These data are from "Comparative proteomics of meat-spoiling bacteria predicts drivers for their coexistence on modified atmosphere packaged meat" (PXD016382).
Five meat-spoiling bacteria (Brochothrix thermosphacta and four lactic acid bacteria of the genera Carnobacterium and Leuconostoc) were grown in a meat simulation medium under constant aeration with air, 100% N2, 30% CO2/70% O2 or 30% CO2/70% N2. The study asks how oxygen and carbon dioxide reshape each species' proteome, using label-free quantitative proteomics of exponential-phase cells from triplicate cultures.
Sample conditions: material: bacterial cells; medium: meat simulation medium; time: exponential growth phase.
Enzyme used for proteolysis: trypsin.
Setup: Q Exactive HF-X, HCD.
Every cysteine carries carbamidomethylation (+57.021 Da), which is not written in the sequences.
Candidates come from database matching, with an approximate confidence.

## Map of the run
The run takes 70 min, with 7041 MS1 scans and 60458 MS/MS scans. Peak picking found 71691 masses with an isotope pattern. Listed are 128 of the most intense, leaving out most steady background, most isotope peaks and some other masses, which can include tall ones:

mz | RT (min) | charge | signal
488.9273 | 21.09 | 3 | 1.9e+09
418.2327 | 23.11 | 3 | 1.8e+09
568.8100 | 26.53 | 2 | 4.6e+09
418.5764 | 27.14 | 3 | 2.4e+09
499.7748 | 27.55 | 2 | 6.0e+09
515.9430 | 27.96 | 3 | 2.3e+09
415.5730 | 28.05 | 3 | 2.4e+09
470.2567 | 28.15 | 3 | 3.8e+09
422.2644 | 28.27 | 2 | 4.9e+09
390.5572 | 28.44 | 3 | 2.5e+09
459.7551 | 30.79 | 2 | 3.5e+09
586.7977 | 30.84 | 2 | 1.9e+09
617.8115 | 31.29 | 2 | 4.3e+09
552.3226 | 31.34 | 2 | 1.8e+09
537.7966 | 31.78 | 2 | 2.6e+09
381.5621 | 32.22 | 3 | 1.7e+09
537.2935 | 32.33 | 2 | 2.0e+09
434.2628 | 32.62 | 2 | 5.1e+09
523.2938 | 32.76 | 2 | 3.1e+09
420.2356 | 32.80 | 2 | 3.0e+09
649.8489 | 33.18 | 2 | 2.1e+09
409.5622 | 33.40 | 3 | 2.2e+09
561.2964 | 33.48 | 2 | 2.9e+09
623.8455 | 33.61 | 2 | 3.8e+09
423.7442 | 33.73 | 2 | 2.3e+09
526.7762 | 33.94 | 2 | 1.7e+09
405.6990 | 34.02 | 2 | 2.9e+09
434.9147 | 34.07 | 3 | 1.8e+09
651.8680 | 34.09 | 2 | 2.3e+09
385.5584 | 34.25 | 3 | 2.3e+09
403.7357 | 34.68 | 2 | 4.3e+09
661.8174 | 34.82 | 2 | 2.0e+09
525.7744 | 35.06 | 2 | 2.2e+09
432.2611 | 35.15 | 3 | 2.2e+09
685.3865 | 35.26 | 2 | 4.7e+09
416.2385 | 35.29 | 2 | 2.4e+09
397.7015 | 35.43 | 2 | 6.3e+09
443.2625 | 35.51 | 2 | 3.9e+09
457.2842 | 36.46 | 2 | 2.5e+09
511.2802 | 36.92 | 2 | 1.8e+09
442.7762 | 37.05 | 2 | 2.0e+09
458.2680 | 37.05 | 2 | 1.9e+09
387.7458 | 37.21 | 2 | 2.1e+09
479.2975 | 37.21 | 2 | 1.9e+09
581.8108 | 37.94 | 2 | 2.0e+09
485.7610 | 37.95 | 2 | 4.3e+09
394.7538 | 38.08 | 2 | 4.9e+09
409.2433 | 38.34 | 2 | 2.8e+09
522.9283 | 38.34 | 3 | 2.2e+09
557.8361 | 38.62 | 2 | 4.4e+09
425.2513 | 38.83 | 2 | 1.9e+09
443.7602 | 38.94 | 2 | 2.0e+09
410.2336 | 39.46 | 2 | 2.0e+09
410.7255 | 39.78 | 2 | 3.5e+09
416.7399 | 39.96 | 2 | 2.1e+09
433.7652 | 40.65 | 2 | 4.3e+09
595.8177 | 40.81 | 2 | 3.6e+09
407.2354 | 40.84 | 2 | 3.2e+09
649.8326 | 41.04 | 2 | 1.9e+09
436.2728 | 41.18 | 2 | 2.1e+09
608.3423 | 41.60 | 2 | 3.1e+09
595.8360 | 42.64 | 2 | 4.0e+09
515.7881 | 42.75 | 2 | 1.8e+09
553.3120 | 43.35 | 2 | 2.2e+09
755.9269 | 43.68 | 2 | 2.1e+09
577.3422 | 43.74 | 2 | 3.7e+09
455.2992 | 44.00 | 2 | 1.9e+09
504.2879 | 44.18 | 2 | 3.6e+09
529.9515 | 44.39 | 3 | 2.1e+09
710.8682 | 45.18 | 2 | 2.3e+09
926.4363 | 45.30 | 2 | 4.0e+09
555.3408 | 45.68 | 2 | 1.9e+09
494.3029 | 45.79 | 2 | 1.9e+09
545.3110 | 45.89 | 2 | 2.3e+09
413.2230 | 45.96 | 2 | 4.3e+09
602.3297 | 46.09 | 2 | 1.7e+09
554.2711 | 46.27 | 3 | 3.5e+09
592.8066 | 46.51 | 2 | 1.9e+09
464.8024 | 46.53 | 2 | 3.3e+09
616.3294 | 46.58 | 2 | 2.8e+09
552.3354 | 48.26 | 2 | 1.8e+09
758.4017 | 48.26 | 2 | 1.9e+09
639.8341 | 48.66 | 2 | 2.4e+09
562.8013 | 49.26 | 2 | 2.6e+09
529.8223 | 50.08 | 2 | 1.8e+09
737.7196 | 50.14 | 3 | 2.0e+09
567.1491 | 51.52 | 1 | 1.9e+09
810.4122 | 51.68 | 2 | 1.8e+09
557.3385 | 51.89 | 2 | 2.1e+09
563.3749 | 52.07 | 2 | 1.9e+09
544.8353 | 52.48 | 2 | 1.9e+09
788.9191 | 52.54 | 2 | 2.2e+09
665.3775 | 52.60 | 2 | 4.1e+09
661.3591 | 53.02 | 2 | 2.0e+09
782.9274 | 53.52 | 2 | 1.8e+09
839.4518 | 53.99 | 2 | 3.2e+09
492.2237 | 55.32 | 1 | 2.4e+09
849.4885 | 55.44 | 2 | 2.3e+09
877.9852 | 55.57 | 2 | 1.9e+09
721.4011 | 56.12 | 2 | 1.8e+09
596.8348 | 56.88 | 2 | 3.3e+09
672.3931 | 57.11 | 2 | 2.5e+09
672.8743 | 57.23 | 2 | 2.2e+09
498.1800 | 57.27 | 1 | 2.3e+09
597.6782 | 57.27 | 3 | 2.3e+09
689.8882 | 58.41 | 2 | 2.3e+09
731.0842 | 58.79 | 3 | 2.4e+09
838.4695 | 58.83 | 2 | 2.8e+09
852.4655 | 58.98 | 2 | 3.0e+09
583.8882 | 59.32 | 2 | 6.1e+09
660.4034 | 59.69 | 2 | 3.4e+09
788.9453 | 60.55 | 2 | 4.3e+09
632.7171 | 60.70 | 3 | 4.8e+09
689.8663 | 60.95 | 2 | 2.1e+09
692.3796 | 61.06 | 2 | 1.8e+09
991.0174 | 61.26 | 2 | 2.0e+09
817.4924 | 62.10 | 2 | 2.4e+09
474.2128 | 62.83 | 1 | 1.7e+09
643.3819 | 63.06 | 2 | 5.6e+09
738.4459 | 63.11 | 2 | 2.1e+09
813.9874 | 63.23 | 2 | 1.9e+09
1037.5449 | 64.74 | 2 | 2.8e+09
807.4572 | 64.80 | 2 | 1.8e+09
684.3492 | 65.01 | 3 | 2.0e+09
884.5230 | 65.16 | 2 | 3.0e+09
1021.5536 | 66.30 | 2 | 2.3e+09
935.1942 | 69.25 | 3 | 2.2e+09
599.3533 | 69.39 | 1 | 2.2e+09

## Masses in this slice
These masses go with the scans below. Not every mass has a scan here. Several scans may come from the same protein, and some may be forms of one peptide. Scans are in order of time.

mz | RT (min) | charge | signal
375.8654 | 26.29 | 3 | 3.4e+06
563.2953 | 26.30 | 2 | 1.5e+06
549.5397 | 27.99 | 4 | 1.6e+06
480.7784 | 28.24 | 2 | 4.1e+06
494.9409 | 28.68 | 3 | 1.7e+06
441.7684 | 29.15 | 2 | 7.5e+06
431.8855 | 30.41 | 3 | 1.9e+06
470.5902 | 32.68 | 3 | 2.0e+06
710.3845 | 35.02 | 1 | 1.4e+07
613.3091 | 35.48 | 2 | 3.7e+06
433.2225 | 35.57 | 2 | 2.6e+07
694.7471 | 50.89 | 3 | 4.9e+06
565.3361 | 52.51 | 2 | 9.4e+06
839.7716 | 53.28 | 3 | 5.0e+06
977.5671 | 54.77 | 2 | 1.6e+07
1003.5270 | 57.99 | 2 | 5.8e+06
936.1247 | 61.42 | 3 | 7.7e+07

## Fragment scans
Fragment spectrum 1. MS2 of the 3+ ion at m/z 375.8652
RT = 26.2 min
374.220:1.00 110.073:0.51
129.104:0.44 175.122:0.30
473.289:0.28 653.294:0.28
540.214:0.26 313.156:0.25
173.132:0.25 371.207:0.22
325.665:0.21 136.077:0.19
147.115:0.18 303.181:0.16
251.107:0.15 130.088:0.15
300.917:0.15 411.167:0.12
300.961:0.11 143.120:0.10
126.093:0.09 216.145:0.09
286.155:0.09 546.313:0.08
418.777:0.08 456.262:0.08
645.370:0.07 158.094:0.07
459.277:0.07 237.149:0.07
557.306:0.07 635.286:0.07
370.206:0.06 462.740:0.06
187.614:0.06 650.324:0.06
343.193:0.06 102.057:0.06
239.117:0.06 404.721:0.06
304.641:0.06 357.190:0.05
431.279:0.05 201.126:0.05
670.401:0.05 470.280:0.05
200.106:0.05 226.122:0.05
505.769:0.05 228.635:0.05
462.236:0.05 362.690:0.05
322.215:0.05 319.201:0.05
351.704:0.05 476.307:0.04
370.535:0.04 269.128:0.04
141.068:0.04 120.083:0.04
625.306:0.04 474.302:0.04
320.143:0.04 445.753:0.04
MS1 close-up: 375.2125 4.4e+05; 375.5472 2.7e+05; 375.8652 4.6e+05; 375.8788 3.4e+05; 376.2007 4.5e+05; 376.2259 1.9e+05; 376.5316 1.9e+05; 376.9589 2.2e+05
Candidate: GTHDELVAQR - 99%
Source protein: ABC transporter ATP-binding protein (exp, A0A1D2LNV4)
Interpreted peaks:
175.122 → y1+
303.181 → y2+
374.220 → y3+
187.614 → y3++
473.289 → y4+
237.149 → y4++
411.167 → b4+
540.214 → b5+
653.294 → b6+
158.094 → y1-NH3+
286.155 → y2-NH3+
357.190 → y3-NH3+
456.262 → y4-NH3+
228.635 → y4-NH3++
141.068 → b2-H2O+
635.286 → b6-H2O+
625.306 → a6+
200.106 → int. AQ
239.117 → int. TH
102.057 → imm E
110.073 → imm H

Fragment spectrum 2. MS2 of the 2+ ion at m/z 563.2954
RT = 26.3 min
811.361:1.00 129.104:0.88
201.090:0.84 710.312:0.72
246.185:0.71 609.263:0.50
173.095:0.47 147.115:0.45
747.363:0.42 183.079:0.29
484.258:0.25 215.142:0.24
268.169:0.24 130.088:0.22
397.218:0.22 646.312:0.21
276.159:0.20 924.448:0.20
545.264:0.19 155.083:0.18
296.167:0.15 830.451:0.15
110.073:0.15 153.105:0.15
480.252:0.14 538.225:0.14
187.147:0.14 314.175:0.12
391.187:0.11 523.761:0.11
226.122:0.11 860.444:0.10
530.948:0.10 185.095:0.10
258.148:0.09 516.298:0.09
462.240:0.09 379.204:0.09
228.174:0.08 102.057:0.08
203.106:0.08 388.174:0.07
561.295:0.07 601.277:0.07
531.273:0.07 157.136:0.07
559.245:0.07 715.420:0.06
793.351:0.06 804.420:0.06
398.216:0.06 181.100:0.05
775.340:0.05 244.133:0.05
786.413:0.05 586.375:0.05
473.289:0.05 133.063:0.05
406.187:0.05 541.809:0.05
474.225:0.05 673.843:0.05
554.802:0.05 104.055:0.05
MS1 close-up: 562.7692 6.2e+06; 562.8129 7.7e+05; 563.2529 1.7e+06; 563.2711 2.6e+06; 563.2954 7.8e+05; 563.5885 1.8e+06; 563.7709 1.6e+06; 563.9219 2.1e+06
Candidate: GTHDELVAQR - 90%
Source protein: ABC transporter ATP-binding protein (exp, A0A1D2LNV4)
Interpreted peaks:
473.289 → y4+
586.375 → y5+
715.420 → y6+
830.451 → y7+
484.258 → y8++
102.057 → imm E
110.073 → imm H
Probable co-eluting peptide: EAITTAM[Oxidation]DEK, 2+, precursor 562.77. Ions: y1+ 147.115, b2+ 201.090, y2+ 276.159, b3+ 314.175, y3+ 391.187, y4+ 538.225, y5+ 609.263, y6+ 710.312, y7+ 811.361, y8+ 924.448

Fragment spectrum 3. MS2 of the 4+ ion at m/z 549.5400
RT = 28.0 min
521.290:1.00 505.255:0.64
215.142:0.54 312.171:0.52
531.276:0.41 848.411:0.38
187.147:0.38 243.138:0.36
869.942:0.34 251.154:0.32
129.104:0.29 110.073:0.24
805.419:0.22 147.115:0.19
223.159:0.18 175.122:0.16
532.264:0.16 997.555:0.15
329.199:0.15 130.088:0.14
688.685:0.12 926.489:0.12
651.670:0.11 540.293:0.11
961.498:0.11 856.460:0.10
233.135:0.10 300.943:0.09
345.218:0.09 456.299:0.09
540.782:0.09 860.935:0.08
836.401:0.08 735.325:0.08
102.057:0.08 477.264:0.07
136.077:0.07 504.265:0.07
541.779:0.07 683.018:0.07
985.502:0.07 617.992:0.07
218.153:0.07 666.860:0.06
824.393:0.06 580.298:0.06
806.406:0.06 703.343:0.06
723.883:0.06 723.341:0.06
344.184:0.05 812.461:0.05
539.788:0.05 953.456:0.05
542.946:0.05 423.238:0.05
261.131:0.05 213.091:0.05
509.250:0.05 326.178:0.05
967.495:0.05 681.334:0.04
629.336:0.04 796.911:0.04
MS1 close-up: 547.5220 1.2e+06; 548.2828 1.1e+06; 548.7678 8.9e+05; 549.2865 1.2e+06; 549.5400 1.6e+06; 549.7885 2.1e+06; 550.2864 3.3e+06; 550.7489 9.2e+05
Candidate: IETLEYNSEKKEEEKPTK - 90%
Source protein: Regulator of chromosome segregation-like C-terminal domain-containing protein (BTBSAS_310001, A0A2X0Q7C4)
Interpreted peaks:
147.115 → y1+
345.218 → y3+
666.860 → y11++
723.883 → y12++
805.419 → y13++
869.942 → y14++
580.298 → y14+++
926.489 → y15++
617.992 → y15+++
651.670 → y16+++
243.138 → b2+
344.184 → b3+
129.104 → y1-H2O+
130.088 → y1-NH3+
796.911 → y13-NH3++
860.935 → y14-H2O++
326.178 → b3-H2O+
215.142 → a2+
102.057 → imm E
136.077 → imm Y
Probable co-eluting peptide: HLIDSDEAAK, 2+, precursor 549.78. Ions: y2+ 218.153, b2+ 251.154, b6+ 681.334, y7+ 735.325, y8+ 848.411, y9+ 961.498

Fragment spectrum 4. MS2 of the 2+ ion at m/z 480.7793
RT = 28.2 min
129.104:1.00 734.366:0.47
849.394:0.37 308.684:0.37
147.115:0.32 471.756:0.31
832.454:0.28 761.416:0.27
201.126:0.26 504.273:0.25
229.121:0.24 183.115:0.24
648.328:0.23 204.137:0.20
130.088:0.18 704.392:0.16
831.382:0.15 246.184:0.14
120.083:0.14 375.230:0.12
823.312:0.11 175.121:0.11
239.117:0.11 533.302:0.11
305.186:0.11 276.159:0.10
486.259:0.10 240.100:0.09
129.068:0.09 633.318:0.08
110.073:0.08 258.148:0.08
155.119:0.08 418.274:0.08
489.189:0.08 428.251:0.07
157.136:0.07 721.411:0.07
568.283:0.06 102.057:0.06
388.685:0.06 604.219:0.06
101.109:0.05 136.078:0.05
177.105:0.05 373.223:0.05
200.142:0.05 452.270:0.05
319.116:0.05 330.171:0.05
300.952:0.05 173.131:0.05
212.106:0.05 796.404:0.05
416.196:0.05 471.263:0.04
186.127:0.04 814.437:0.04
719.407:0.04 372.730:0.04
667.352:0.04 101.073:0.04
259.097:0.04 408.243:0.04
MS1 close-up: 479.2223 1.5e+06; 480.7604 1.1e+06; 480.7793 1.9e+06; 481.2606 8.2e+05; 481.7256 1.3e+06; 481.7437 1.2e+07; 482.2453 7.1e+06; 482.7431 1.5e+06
Candidate: KAKEIDEK - 95%
Source protein: Peptidoglycan DD-metalloendopeptidase family protein (RAK27_07000, A0AAW9JS16, Carnobacterium maltaromaticum)
Interpreted peaks:
147.115 → y1+
276.159 → y2+
504.273 → y4+
633.318 → y5+
761.416 → y6+
832.454 → y7+
200.142 → b2+
814.437 → b7+
129.104 → y1-H2O+
130.088 → y1-NH3+
258.148 → y2-H2O+
486.259 → y4-H2O+
183.115 → b2-NH3+
101.109 → a1+
102.057 → imm E
Probable co-eluting peptide: LDTEEEVK, 2+, precursor 481.74. Ions: b2+ 229.121, y2+ 246.184, b3+ 330.171, y3+ 375.230, y6+ 734.366, y7+ 849.394

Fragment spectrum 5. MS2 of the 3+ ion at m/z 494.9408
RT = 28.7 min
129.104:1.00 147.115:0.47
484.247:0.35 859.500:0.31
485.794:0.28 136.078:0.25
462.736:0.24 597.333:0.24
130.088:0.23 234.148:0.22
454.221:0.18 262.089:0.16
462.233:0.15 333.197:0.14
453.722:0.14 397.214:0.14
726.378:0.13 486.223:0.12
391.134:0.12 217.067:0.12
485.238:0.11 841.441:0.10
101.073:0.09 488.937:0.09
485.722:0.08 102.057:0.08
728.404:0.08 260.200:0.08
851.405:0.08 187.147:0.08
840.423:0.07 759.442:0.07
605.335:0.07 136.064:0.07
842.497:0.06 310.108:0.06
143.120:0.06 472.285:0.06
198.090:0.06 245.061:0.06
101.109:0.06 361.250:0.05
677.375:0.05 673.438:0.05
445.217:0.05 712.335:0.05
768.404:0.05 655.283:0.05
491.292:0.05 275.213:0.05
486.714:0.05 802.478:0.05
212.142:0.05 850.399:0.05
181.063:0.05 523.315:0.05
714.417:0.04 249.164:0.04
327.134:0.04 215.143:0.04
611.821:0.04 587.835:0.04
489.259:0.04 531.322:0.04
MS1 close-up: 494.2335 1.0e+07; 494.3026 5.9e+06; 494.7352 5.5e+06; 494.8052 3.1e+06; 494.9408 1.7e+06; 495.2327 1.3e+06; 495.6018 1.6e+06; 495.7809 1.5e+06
Candidate: KIETLEYNSEKK at M+1 - 99%
Source protein: Regulator of chromosome segregation-like C-terminal domain-containing protein (BTBSAS_310001, A0A2X0Q7C4)
Interpreted peaks:
147.115 → y1+
275.213 → y2+
491.292 → y4+
605.335 → y5+
768.404 → y6+
472.285 → b4+
714.417 → b6+
129.104 → y1-H2O+
130.088 → y1-NH3+
101.109 → a1+
488.937 → precursor-NH3+++
102.057 → imm E
136.078 → imm Y

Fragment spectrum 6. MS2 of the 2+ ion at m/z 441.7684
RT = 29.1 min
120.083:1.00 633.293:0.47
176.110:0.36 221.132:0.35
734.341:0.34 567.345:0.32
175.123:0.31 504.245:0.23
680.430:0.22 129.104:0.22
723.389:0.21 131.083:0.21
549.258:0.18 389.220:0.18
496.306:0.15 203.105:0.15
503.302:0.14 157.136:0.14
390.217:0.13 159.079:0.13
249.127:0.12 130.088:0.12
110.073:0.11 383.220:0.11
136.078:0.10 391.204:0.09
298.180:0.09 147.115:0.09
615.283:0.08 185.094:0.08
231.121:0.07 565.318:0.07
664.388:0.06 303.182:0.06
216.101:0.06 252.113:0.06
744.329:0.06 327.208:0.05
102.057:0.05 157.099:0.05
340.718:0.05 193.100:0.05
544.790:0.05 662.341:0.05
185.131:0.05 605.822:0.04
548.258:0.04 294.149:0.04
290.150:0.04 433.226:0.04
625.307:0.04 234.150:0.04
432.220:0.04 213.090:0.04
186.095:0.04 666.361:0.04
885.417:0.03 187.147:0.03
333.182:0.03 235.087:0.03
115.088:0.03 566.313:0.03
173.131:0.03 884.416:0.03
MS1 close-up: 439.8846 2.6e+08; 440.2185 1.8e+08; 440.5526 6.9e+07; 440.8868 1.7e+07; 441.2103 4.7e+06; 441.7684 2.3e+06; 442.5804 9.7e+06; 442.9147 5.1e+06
Candidate: TTIAIAHR - 99%
Source protein: ABC transporter ATP-binding protein (exp, A0A1D2LNV4)
Interpreted peaks:
175.123 → y1+
383.220 → y3+
496.306 → y4+
567.345 → y5+
680.430 → y6+
340.718 → y6++
203.105 → b2+
185.094 → b2-H2O+
298.180 → b3-H2O+
110.073 → imm H

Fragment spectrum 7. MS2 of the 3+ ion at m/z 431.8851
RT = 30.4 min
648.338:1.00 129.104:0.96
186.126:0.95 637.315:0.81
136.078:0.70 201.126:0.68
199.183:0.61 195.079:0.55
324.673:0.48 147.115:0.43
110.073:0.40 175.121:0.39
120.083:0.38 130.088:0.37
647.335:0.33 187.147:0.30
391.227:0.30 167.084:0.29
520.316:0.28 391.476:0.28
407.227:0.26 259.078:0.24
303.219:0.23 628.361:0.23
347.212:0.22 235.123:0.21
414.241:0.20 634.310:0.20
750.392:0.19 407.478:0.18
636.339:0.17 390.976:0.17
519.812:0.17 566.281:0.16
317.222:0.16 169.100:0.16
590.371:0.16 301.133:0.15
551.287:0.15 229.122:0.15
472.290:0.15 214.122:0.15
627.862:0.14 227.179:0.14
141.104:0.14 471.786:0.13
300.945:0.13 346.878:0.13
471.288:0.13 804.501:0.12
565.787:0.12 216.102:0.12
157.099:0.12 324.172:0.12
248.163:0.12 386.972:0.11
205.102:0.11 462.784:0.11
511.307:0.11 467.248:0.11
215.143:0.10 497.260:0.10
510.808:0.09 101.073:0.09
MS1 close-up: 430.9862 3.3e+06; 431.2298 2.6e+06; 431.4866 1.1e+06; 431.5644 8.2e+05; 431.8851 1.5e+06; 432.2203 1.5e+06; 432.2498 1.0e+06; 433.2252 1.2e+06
Candidate: YHKN[Deamidated]NDGFGLK - 60%; or YHKNN[Deamidated]DGFGLK - 25%
Localization is not certain.
Source protein: HIT family protein (hinT, A0A1D2KB85)
Interpreted peaks, assuming the first:
147.115 → y1+
317.222 → y3+
636.339 → y6+
750.392 → y7+
497.260 → y9++
565.787 → y10++
301.133 → b2+
129.104 → y1-H2O+
130.088 → y1-NH3+
110.073 → imm H
120.083 → imm F
136.078 → imm Y

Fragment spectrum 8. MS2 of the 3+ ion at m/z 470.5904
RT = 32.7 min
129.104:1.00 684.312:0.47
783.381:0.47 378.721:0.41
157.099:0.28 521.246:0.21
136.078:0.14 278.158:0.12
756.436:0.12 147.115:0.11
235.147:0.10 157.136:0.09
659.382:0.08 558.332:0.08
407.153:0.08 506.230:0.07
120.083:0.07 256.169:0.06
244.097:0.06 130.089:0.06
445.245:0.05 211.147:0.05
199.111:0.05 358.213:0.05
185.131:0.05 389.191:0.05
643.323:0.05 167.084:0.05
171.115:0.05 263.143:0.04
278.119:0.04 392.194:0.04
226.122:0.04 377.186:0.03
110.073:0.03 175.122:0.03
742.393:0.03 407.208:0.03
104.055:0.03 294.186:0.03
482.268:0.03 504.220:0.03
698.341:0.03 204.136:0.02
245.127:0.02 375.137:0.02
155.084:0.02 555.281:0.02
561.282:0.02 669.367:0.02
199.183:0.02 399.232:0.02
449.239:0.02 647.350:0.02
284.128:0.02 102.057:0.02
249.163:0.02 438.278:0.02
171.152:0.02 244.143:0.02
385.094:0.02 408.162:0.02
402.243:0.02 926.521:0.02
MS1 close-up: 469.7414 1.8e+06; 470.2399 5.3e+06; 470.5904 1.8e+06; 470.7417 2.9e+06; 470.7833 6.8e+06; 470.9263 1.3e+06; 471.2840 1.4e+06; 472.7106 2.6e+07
Candidate: PGETVALVGHTGSGK - 90%
Source protein: ABC transporter ATP-binding protein (exp, A0A1D2LNV4)
Interpreted peaks:
147.115 → y1+
204.136 → y2+
449.239 → y5+
643.323 → y7+
742.393 → y8+
926.521 → y10+
155.084 → b2+
284.128 → b3+
555.281 → b6+
129.104 → y1-H2O+
130.089 → y1-NH3+
102.057 → imm E
110.073 → imm H

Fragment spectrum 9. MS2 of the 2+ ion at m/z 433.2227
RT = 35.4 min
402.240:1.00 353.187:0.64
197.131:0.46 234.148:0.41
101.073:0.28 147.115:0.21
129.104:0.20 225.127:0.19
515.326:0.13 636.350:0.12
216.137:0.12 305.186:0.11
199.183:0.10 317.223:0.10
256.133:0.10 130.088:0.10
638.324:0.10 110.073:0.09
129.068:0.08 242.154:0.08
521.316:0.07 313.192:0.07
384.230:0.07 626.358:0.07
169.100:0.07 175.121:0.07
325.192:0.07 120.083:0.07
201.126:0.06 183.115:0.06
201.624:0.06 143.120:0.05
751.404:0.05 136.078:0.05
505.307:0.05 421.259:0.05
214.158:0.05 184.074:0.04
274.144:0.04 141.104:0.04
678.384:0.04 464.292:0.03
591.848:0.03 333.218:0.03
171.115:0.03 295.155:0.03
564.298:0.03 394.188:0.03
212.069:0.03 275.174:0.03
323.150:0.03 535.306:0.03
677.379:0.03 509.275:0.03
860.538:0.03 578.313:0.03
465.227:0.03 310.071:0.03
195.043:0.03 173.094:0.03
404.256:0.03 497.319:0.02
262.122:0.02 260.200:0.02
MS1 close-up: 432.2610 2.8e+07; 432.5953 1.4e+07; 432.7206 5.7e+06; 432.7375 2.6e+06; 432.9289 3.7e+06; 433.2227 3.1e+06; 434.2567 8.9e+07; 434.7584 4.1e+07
Candidate: NNDGFGLK at M+1 - 90%
Source protein: HIT family protein (hinT, A0A1D2KB85)
Interpreted peaks:
147.115 → y1+
260.200 → y2+
317.223 → y3+
464.292 → y4+
521.316 → y5+
636.350 → y6+
129.104 → y1-H2O+
130.088 → y1-NH3+
212.069 → b2-NH3+
120.083 → imm F

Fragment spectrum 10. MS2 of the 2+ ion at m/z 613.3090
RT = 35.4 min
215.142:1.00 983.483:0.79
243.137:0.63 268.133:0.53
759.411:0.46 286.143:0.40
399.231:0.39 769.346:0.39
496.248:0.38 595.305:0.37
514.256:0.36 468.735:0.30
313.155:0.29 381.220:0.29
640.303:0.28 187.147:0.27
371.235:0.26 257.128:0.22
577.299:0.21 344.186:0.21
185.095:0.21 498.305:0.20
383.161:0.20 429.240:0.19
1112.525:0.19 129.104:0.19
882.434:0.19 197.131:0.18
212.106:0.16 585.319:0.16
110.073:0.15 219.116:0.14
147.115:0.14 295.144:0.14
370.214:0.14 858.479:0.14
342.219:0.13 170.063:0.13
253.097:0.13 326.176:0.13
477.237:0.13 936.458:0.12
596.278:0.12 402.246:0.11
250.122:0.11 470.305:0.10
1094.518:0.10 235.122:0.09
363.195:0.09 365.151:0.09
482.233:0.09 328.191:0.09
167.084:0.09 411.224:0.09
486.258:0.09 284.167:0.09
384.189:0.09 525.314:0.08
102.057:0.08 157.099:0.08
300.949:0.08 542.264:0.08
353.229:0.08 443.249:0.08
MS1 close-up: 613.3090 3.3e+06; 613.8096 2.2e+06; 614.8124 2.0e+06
Compared with scan 3, the neutral mass is about 969.53 Da lighter. Shared peaks include scan 3's b2+, b3+ and y1+.
Candidate: IETLEYNSEK - 99%
Source protein: Regulator of chromosome segregation-like C-terminal domain-containing protein (BTBSAS_310001, A0A2X0Q7C4)
Interpreted peaks:
147.115 → y1+
363.195 → y3+
477.237 → y4+
640.303 → y5+
769.346 → y6+
882.434 → y7+
983.483 → y8+
1112.525 → y9+
243.137 → b2+
344.186 → b3+
129.104 → y1-H2O+
1094.518 → y9-H2O+
326.176 → b3-H2O+
215.142 → a2+
365.151 → int. YNS
102.057 → imm E

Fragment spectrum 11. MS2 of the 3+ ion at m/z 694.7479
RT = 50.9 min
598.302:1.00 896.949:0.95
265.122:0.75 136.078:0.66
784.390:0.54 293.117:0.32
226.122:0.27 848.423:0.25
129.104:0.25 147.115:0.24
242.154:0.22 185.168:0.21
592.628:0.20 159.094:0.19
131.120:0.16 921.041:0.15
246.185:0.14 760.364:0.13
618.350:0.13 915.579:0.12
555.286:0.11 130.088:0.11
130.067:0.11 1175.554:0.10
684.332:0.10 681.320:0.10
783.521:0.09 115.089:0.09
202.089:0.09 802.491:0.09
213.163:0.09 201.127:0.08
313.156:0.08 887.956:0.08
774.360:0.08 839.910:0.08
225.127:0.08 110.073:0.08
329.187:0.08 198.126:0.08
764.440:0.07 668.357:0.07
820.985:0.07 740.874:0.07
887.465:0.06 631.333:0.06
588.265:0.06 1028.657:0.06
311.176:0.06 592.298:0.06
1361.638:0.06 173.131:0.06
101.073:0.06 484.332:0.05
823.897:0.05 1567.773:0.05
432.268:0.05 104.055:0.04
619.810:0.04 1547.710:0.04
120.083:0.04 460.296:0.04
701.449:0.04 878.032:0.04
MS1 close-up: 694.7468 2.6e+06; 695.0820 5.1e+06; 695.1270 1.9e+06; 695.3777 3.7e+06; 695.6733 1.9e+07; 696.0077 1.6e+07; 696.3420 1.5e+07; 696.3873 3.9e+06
Candidate: LQSLLDQQQILTLQANKK - 90%
Source protein: Regulator of chromosome segregation-like C-terminal domain-containing protein (BTBSAS_310001, A0A2X0Q7C4)
Interpreted peaks:
147.115 → y1+
460.296 → y4+
802.491 → y7+
915.579 → y8+
1028.657 → y9+
764.440 → y13++
820.985 → y14++
921.041 → y16++
242.154 → b2+
329.187 → b3+
129.104 → y1-H2O+
130.088 → y1-NH3+
225.127 → b2-NH3+
311.176 → b3-H2O+
101.073 → imm Q

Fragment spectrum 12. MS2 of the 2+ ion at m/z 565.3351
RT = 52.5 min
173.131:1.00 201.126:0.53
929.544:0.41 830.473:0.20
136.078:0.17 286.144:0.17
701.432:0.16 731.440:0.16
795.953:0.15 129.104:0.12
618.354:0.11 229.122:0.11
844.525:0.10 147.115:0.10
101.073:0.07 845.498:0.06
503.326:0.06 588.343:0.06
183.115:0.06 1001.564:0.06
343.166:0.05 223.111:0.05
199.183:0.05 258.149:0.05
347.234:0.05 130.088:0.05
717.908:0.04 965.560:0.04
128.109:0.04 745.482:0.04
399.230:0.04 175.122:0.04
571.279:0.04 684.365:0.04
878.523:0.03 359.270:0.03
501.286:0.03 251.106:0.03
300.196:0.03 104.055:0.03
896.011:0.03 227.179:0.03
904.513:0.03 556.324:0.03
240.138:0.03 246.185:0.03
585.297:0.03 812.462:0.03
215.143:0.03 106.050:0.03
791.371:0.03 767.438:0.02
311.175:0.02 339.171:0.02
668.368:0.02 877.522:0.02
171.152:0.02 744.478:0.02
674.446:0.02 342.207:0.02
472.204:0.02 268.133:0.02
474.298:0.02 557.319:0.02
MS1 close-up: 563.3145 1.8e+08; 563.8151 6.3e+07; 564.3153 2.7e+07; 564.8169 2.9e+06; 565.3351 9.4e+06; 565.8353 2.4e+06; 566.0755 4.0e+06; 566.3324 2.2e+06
Candidate: GDILIDGVSIK - 99%
Source protein: ABC transporter ATP-binding protein (exp, A0A1D2LNV4)
Interpreted peaks:
147.115 → y1+
347.234 → y3+
503.326 → y5+
618.354 → y6+
731.440 → y7+
844.525 → y8+
286.144 → b3+
399.230 → b4+
684.365 → b7+
129.104 → y1-H2O+
130.088 → y1-NH3+
268.133 → b3-H2O+
258.149 → a3+
556.324 → precursor-H2O++

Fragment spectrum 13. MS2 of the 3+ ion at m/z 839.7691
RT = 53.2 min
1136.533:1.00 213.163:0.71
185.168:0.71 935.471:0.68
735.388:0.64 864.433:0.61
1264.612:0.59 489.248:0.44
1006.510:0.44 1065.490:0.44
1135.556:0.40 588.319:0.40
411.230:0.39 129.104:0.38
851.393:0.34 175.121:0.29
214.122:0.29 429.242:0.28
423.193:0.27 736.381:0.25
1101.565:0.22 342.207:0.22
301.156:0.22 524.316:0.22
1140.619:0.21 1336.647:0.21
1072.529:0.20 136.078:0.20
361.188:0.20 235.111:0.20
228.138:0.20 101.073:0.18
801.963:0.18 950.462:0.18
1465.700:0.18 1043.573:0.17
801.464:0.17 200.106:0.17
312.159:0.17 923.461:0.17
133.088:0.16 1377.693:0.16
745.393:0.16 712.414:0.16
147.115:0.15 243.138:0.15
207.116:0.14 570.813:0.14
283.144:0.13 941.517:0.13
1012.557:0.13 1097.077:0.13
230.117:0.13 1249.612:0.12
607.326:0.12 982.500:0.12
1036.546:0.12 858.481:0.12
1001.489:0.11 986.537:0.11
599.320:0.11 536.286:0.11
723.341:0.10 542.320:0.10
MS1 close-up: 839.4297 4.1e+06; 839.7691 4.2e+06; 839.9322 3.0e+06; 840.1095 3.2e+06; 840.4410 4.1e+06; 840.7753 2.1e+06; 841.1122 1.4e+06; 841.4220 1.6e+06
Candidate: LKNENLTQAQIEEAAEFVQADR - 98%
Source protein: ABC transporter ATP-binding protein (exp, A0A1D2LNV4)
Interpreted peaks:
175.121 → y1+
361.188 → y3+
489.248 → y4+
588.319 → y5+
735.388 → y6+
864.433 → y7+
935.471 → y8+
1006.510 → y9+
1135.556 → y10+
1377.693 → y12+
599.320 → b5+
712.414 → b6+
941.517 → b8+
1012.557 → b9+
1140.619 → b10+
570.813 → b10++
1072.529 → y19-H2O++
283.144 → int. TQA-H2O
301.156 → int. TQA
101.073 → imm Q
Probable co-eluting peptide: LVESIADVDEAIM[Oxidation]EK, 2+, precursor 839.43. Ions: y1+ 147.115, b2+ 213.163, b3+ 342.207, b4+ 429.242, y4+ 536.286, y7+ 851.393, y8+ 950.462, y9+ 1065.490, y10+ 1136.533, y11+ 1249.612, y12+ 1336.647, y13+ 1465.700

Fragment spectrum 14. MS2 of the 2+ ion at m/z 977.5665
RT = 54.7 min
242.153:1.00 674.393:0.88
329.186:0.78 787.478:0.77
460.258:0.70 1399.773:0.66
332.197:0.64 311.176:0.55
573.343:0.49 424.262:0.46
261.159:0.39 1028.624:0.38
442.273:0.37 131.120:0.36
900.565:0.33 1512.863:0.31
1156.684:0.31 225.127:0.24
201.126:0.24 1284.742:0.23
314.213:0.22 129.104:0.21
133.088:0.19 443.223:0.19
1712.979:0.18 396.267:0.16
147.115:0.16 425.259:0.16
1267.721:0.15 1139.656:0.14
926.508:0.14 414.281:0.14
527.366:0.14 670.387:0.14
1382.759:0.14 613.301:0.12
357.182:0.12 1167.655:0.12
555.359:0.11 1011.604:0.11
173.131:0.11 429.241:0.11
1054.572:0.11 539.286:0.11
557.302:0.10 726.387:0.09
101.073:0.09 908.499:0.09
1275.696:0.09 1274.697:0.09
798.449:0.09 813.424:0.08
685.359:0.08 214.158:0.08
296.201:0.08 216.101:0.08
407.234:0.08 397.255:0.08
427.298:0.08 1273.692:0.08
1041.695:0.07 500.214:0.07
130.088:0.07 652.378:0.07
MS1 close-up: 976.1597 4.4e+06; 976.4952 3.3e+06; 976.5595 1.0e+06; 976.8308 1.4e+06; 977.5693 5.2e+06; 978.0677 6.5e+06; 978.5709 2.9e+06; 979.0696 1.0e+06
Relative to scan 11, this peptide measures about 128.10 Da lighter. The peaks in common include scan 11's b2+, b3+ and y1+. Shifted by that mass: that scan's y4+ to 332.197 (y3+ here), y7+ to 674.393 (y6+ here), y8+ to 787.478 (y7+ here), y9+ to 900.565 (y8+ here).
Candidate: LQSLLDQQQILTLQANK - 99%
Source protein: Regulator of chromosome segregation-like C-terminal domain-containing protein (BTBSAS_310001, A0A2X0Q7C4)
Interpreted peaks:
147.115 → y1+
261.159 → y2+
332.197 → y3+
460.258 → y4+
573.343 → y5+
674.393 → y6+
787.478 → y7+
900.565 → y8+
1028.624 → y9+
1156.684 → y10+
1284.742 → y11+
1399.773 → y12+
1512.863 → y13+
1712.979 → y15+
242.153 → b2+
329.186 → b3+
442.273 → b4+
555.359 → b5+
670.387 → b6+
798.449 → b7+
926.508 → b8+
1054.572 → b9+
1167.655 → b10+
129.104 → y1-H2O+
130.088 → y1-NH3+
1011.604 → y9-NH3+
1139.656 → y10-NH3+
1267.721 → y11-NH3+
1382.759 → y12-NH3+
225.127 → b2-NH3+
311.176 → b3-H2O+
424.262 → b4-H2O+
652.378 → b6-H2O+
908.499 → b8-H2O+
214.158 → a2+
527.366 → a5+
173.131 → int. SL-CO
201.126 → int. SL
216.101 → int. QS
296.201 → int. SLL-H2O
314.213 → int. SLL
357.182 → int. LDQ
429.241 → int. SLLD
500.214 → int. DQQQ
101.073 → imm Q

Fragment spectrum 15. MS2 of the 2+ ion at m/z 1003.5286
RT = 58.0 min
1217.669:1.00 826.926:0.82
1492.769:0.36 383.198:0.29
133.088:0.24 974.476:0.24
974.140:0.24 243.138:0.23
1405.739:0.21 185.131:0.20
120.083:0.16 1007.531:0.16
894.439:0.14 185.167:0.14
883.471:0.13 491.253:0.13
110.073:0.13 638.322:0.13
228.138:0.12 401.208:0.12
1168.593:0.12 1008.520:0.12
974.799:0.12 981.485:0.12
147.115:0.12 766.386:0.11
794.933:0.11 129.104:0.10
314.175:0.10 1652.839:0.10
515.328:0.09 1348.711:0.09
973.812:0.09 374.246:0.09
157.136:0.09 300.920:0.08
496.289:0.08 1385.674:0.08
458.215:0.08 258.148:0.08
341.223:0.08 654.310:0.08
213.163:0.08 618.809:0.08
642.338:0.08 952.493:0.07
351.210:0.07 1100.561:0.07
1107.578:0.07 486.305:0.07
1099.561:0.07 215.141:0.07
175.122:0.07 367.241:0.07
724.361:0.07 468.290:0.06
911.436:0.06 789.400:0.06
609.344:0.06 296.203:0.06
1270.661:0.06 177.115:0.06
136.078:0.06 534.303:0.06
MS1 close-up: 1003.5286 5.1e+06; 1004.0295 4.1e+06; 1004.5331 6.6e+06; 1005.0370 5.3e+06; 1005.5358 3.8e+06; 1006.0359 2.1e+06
Candidate: LAESISGMPIIQQFSQEK - 99%
Source protein: ABC transporter ATP-binding protein (exp, A0A1D2LNV4)
Interpreted peaks:
147.115 → y1+
491.253 → y4+
638.322 → y5+
766.386 → y6+
894.439 → y7+
1007.531 → y8+
1217.669 → y10+
609.344 → y10++
1348.711 → y11+
1405.739 → y12+
1492.769 → y13+
185.131 → b2+
314.175 → b3+
401.208 → b4+
789.400 → b8+
129.104 → y1-H2O+
258.148 → y2-H2O+
383.198 → b4-H2O+
496.289 → b5-H2O+
157.136 → a2+
120.083 → imm F

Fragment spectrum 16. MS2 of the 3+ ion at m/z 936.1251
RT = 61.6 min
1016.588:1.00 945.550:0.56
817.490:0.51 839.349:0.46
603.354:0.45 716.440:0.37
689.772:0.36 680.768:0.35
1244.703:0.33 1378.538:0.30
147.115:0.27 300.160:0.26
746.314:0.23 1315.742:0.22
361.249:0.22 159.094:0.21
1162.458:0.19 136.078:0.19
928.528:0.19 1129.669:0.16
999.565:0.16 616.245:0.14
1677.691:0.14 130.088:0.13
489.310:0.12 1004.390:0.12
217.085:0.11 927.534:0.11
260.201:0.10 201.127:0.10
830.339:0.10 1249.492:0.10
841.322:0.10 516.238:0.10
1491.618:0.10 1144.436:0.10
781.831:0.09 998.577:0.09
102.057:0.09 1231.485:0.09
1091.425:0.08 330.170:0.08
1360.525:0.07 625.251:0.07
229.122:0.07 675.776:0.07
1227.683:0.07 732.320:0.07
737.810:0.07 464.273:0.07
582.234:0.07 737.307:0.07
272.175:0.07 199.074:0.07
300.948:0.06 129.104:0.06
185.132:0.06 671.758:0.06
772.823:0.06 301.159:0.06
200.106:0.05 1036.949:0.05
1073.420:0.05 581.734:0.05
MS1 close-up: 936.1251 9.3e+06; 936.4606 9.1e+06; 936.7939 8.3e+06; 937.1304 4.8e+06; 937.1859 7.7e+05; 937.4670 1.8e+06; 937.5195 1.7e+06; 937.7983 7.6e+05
Candidate: WEEHGSDYSASELADIAQTINQTIK - 99%
Source protein: HIT family protein (hinT, A0A1D2KB85)
Interpreted peaks:
147.115 → y1+
260.201 → y2+
361.249 → y3+
489.310 → y4+
603.354 → y5+
716.440 → y6+
817.490 → y7+
945.550 → y8+
1016.588 → y9+
1129.669 → y10+
1244.703 → y11+
1315.742 → y12+
582.234 → b4+
841.322 → b7+
1004.390 → b8+
1091.425 → b9+
1162.458 → b10+
581.734 → b10++
1249.492 → b11+
625.251 → b11++
1378.538 → b12+
689.772 → b12++
1491.618 → b13+
746.314 → b13++
781.831 → b14++
1677.691 → b15+
839.349 → b15++
129.104 → y1-H2O+
130.088 → y1-NH3+
927.534 → y8-H2O+
928.528 → y8-NH3+
464.273 → y8-H2O++
998.577 → y9-H2O+
999.565 → y9-NH3+
1227.683 → y11-NH3+
1073.420 → b9-H2O+
1231.485 → b11-H2O+
616.245 → b11-H2O++
1360.525 → b12-H2O+
680.768 → b12-H2O++
737.307 → b13-H2O++
772.823 → b14-H2O++
830.339 → b15-H2O++
185.132 → int. LA
199.074 → int. SE-H2O
200.106 → int. AQ
201.127 → int. DI-CO
217.085 → int. SE
229.122 → int. DI
300.160 → int. LAD
330.170 → int. SEL
102.057 → imm E
136.078 → imm Y
159.094 → imm W
737.810 → b13-H2O++ 13C

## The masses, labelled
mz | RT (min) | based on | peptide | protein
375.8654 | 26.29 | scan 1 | GTHDELVAQR | exp
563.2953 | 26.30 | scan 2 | GTHDELVAQR | exp
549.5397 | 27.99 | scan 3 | IETLEYNSEKKEEEKPTK | Regulator of chromosome segregation-like C-terminal domain-containing protein (A0A2X0Q7C4)
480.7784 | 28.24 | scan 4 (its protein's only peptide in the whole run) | KAKEIDEK | Peptidoglycan DD-metalloendopeptidase family protein (A0AAW9JS16) (rests on one peptide)
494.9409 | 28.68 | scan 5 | KIETLEYNSEKK at M+1 | Regulator of chromosome segregation-like C-terminal domain-containing protein (A0A2X0Q7C4)
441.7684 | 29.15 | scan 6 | TTIAIAHR | exp
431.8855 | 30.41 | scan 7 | YHKN[Deamidated]NDGFGLK (site uncertain) | hinT
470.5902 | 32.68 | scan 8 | PGETVALVGHTGSGK | exp
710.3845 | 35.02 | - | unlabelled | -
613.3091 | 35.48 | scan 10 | IETLEYNSEK | Regulator of chromosome segregation-like C-terminal domain-containing protein (A0A2X0Q7C4)
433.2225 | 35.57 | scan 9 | NNDGFGLK at M+1 | hinT
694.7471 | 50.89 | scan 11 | LQSLLDQQQILTLQANKK | Regulator of chromosome segregation-like C-terminal domain-containing protein (A0A2X0Q7C4)
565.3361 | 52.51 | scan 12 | GDILIDGVSIK | exp
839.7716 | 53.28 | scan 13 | LKNENLTQAQIEEAAEFVQADR | exp
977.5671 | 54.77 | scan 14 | LQSLLDQQQILTLQANK | Regulator of chromosome segregation-like C-terminal domain-containing protein (A0A2X0Q7C4)
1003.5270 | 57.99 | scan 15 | LAESISGMPIIQQFSQEK | exp
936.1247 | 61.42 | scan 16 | WEEHGSDYSASELADIAQTINQTIK | hinT

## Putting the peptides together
- Scans 1, 2, 6, 8, 12, 13 and 15: 6 peptides of ABC transporter ATP-binding protein (exp, A0A1D2LNV4). These scans cover residues 212-229, 375-389, 405-415, 446-467, 537-544 and 566-575 of its 593 residues.
- Scans 3, 5, 10, 11 and 14: 5 peptides of Regulator of chromosome segregation-like C-terminal domain-containing protein (BTBSAS_310001, A0A2X0Q7C4). These scans cover residues 103-138 of its 151 residues.
- Scans 7, 9 and 16: 3 peptides of HIT family protein (hinT, A0A1D2KB85). These scans cover residues 109-144 of its 144 residues.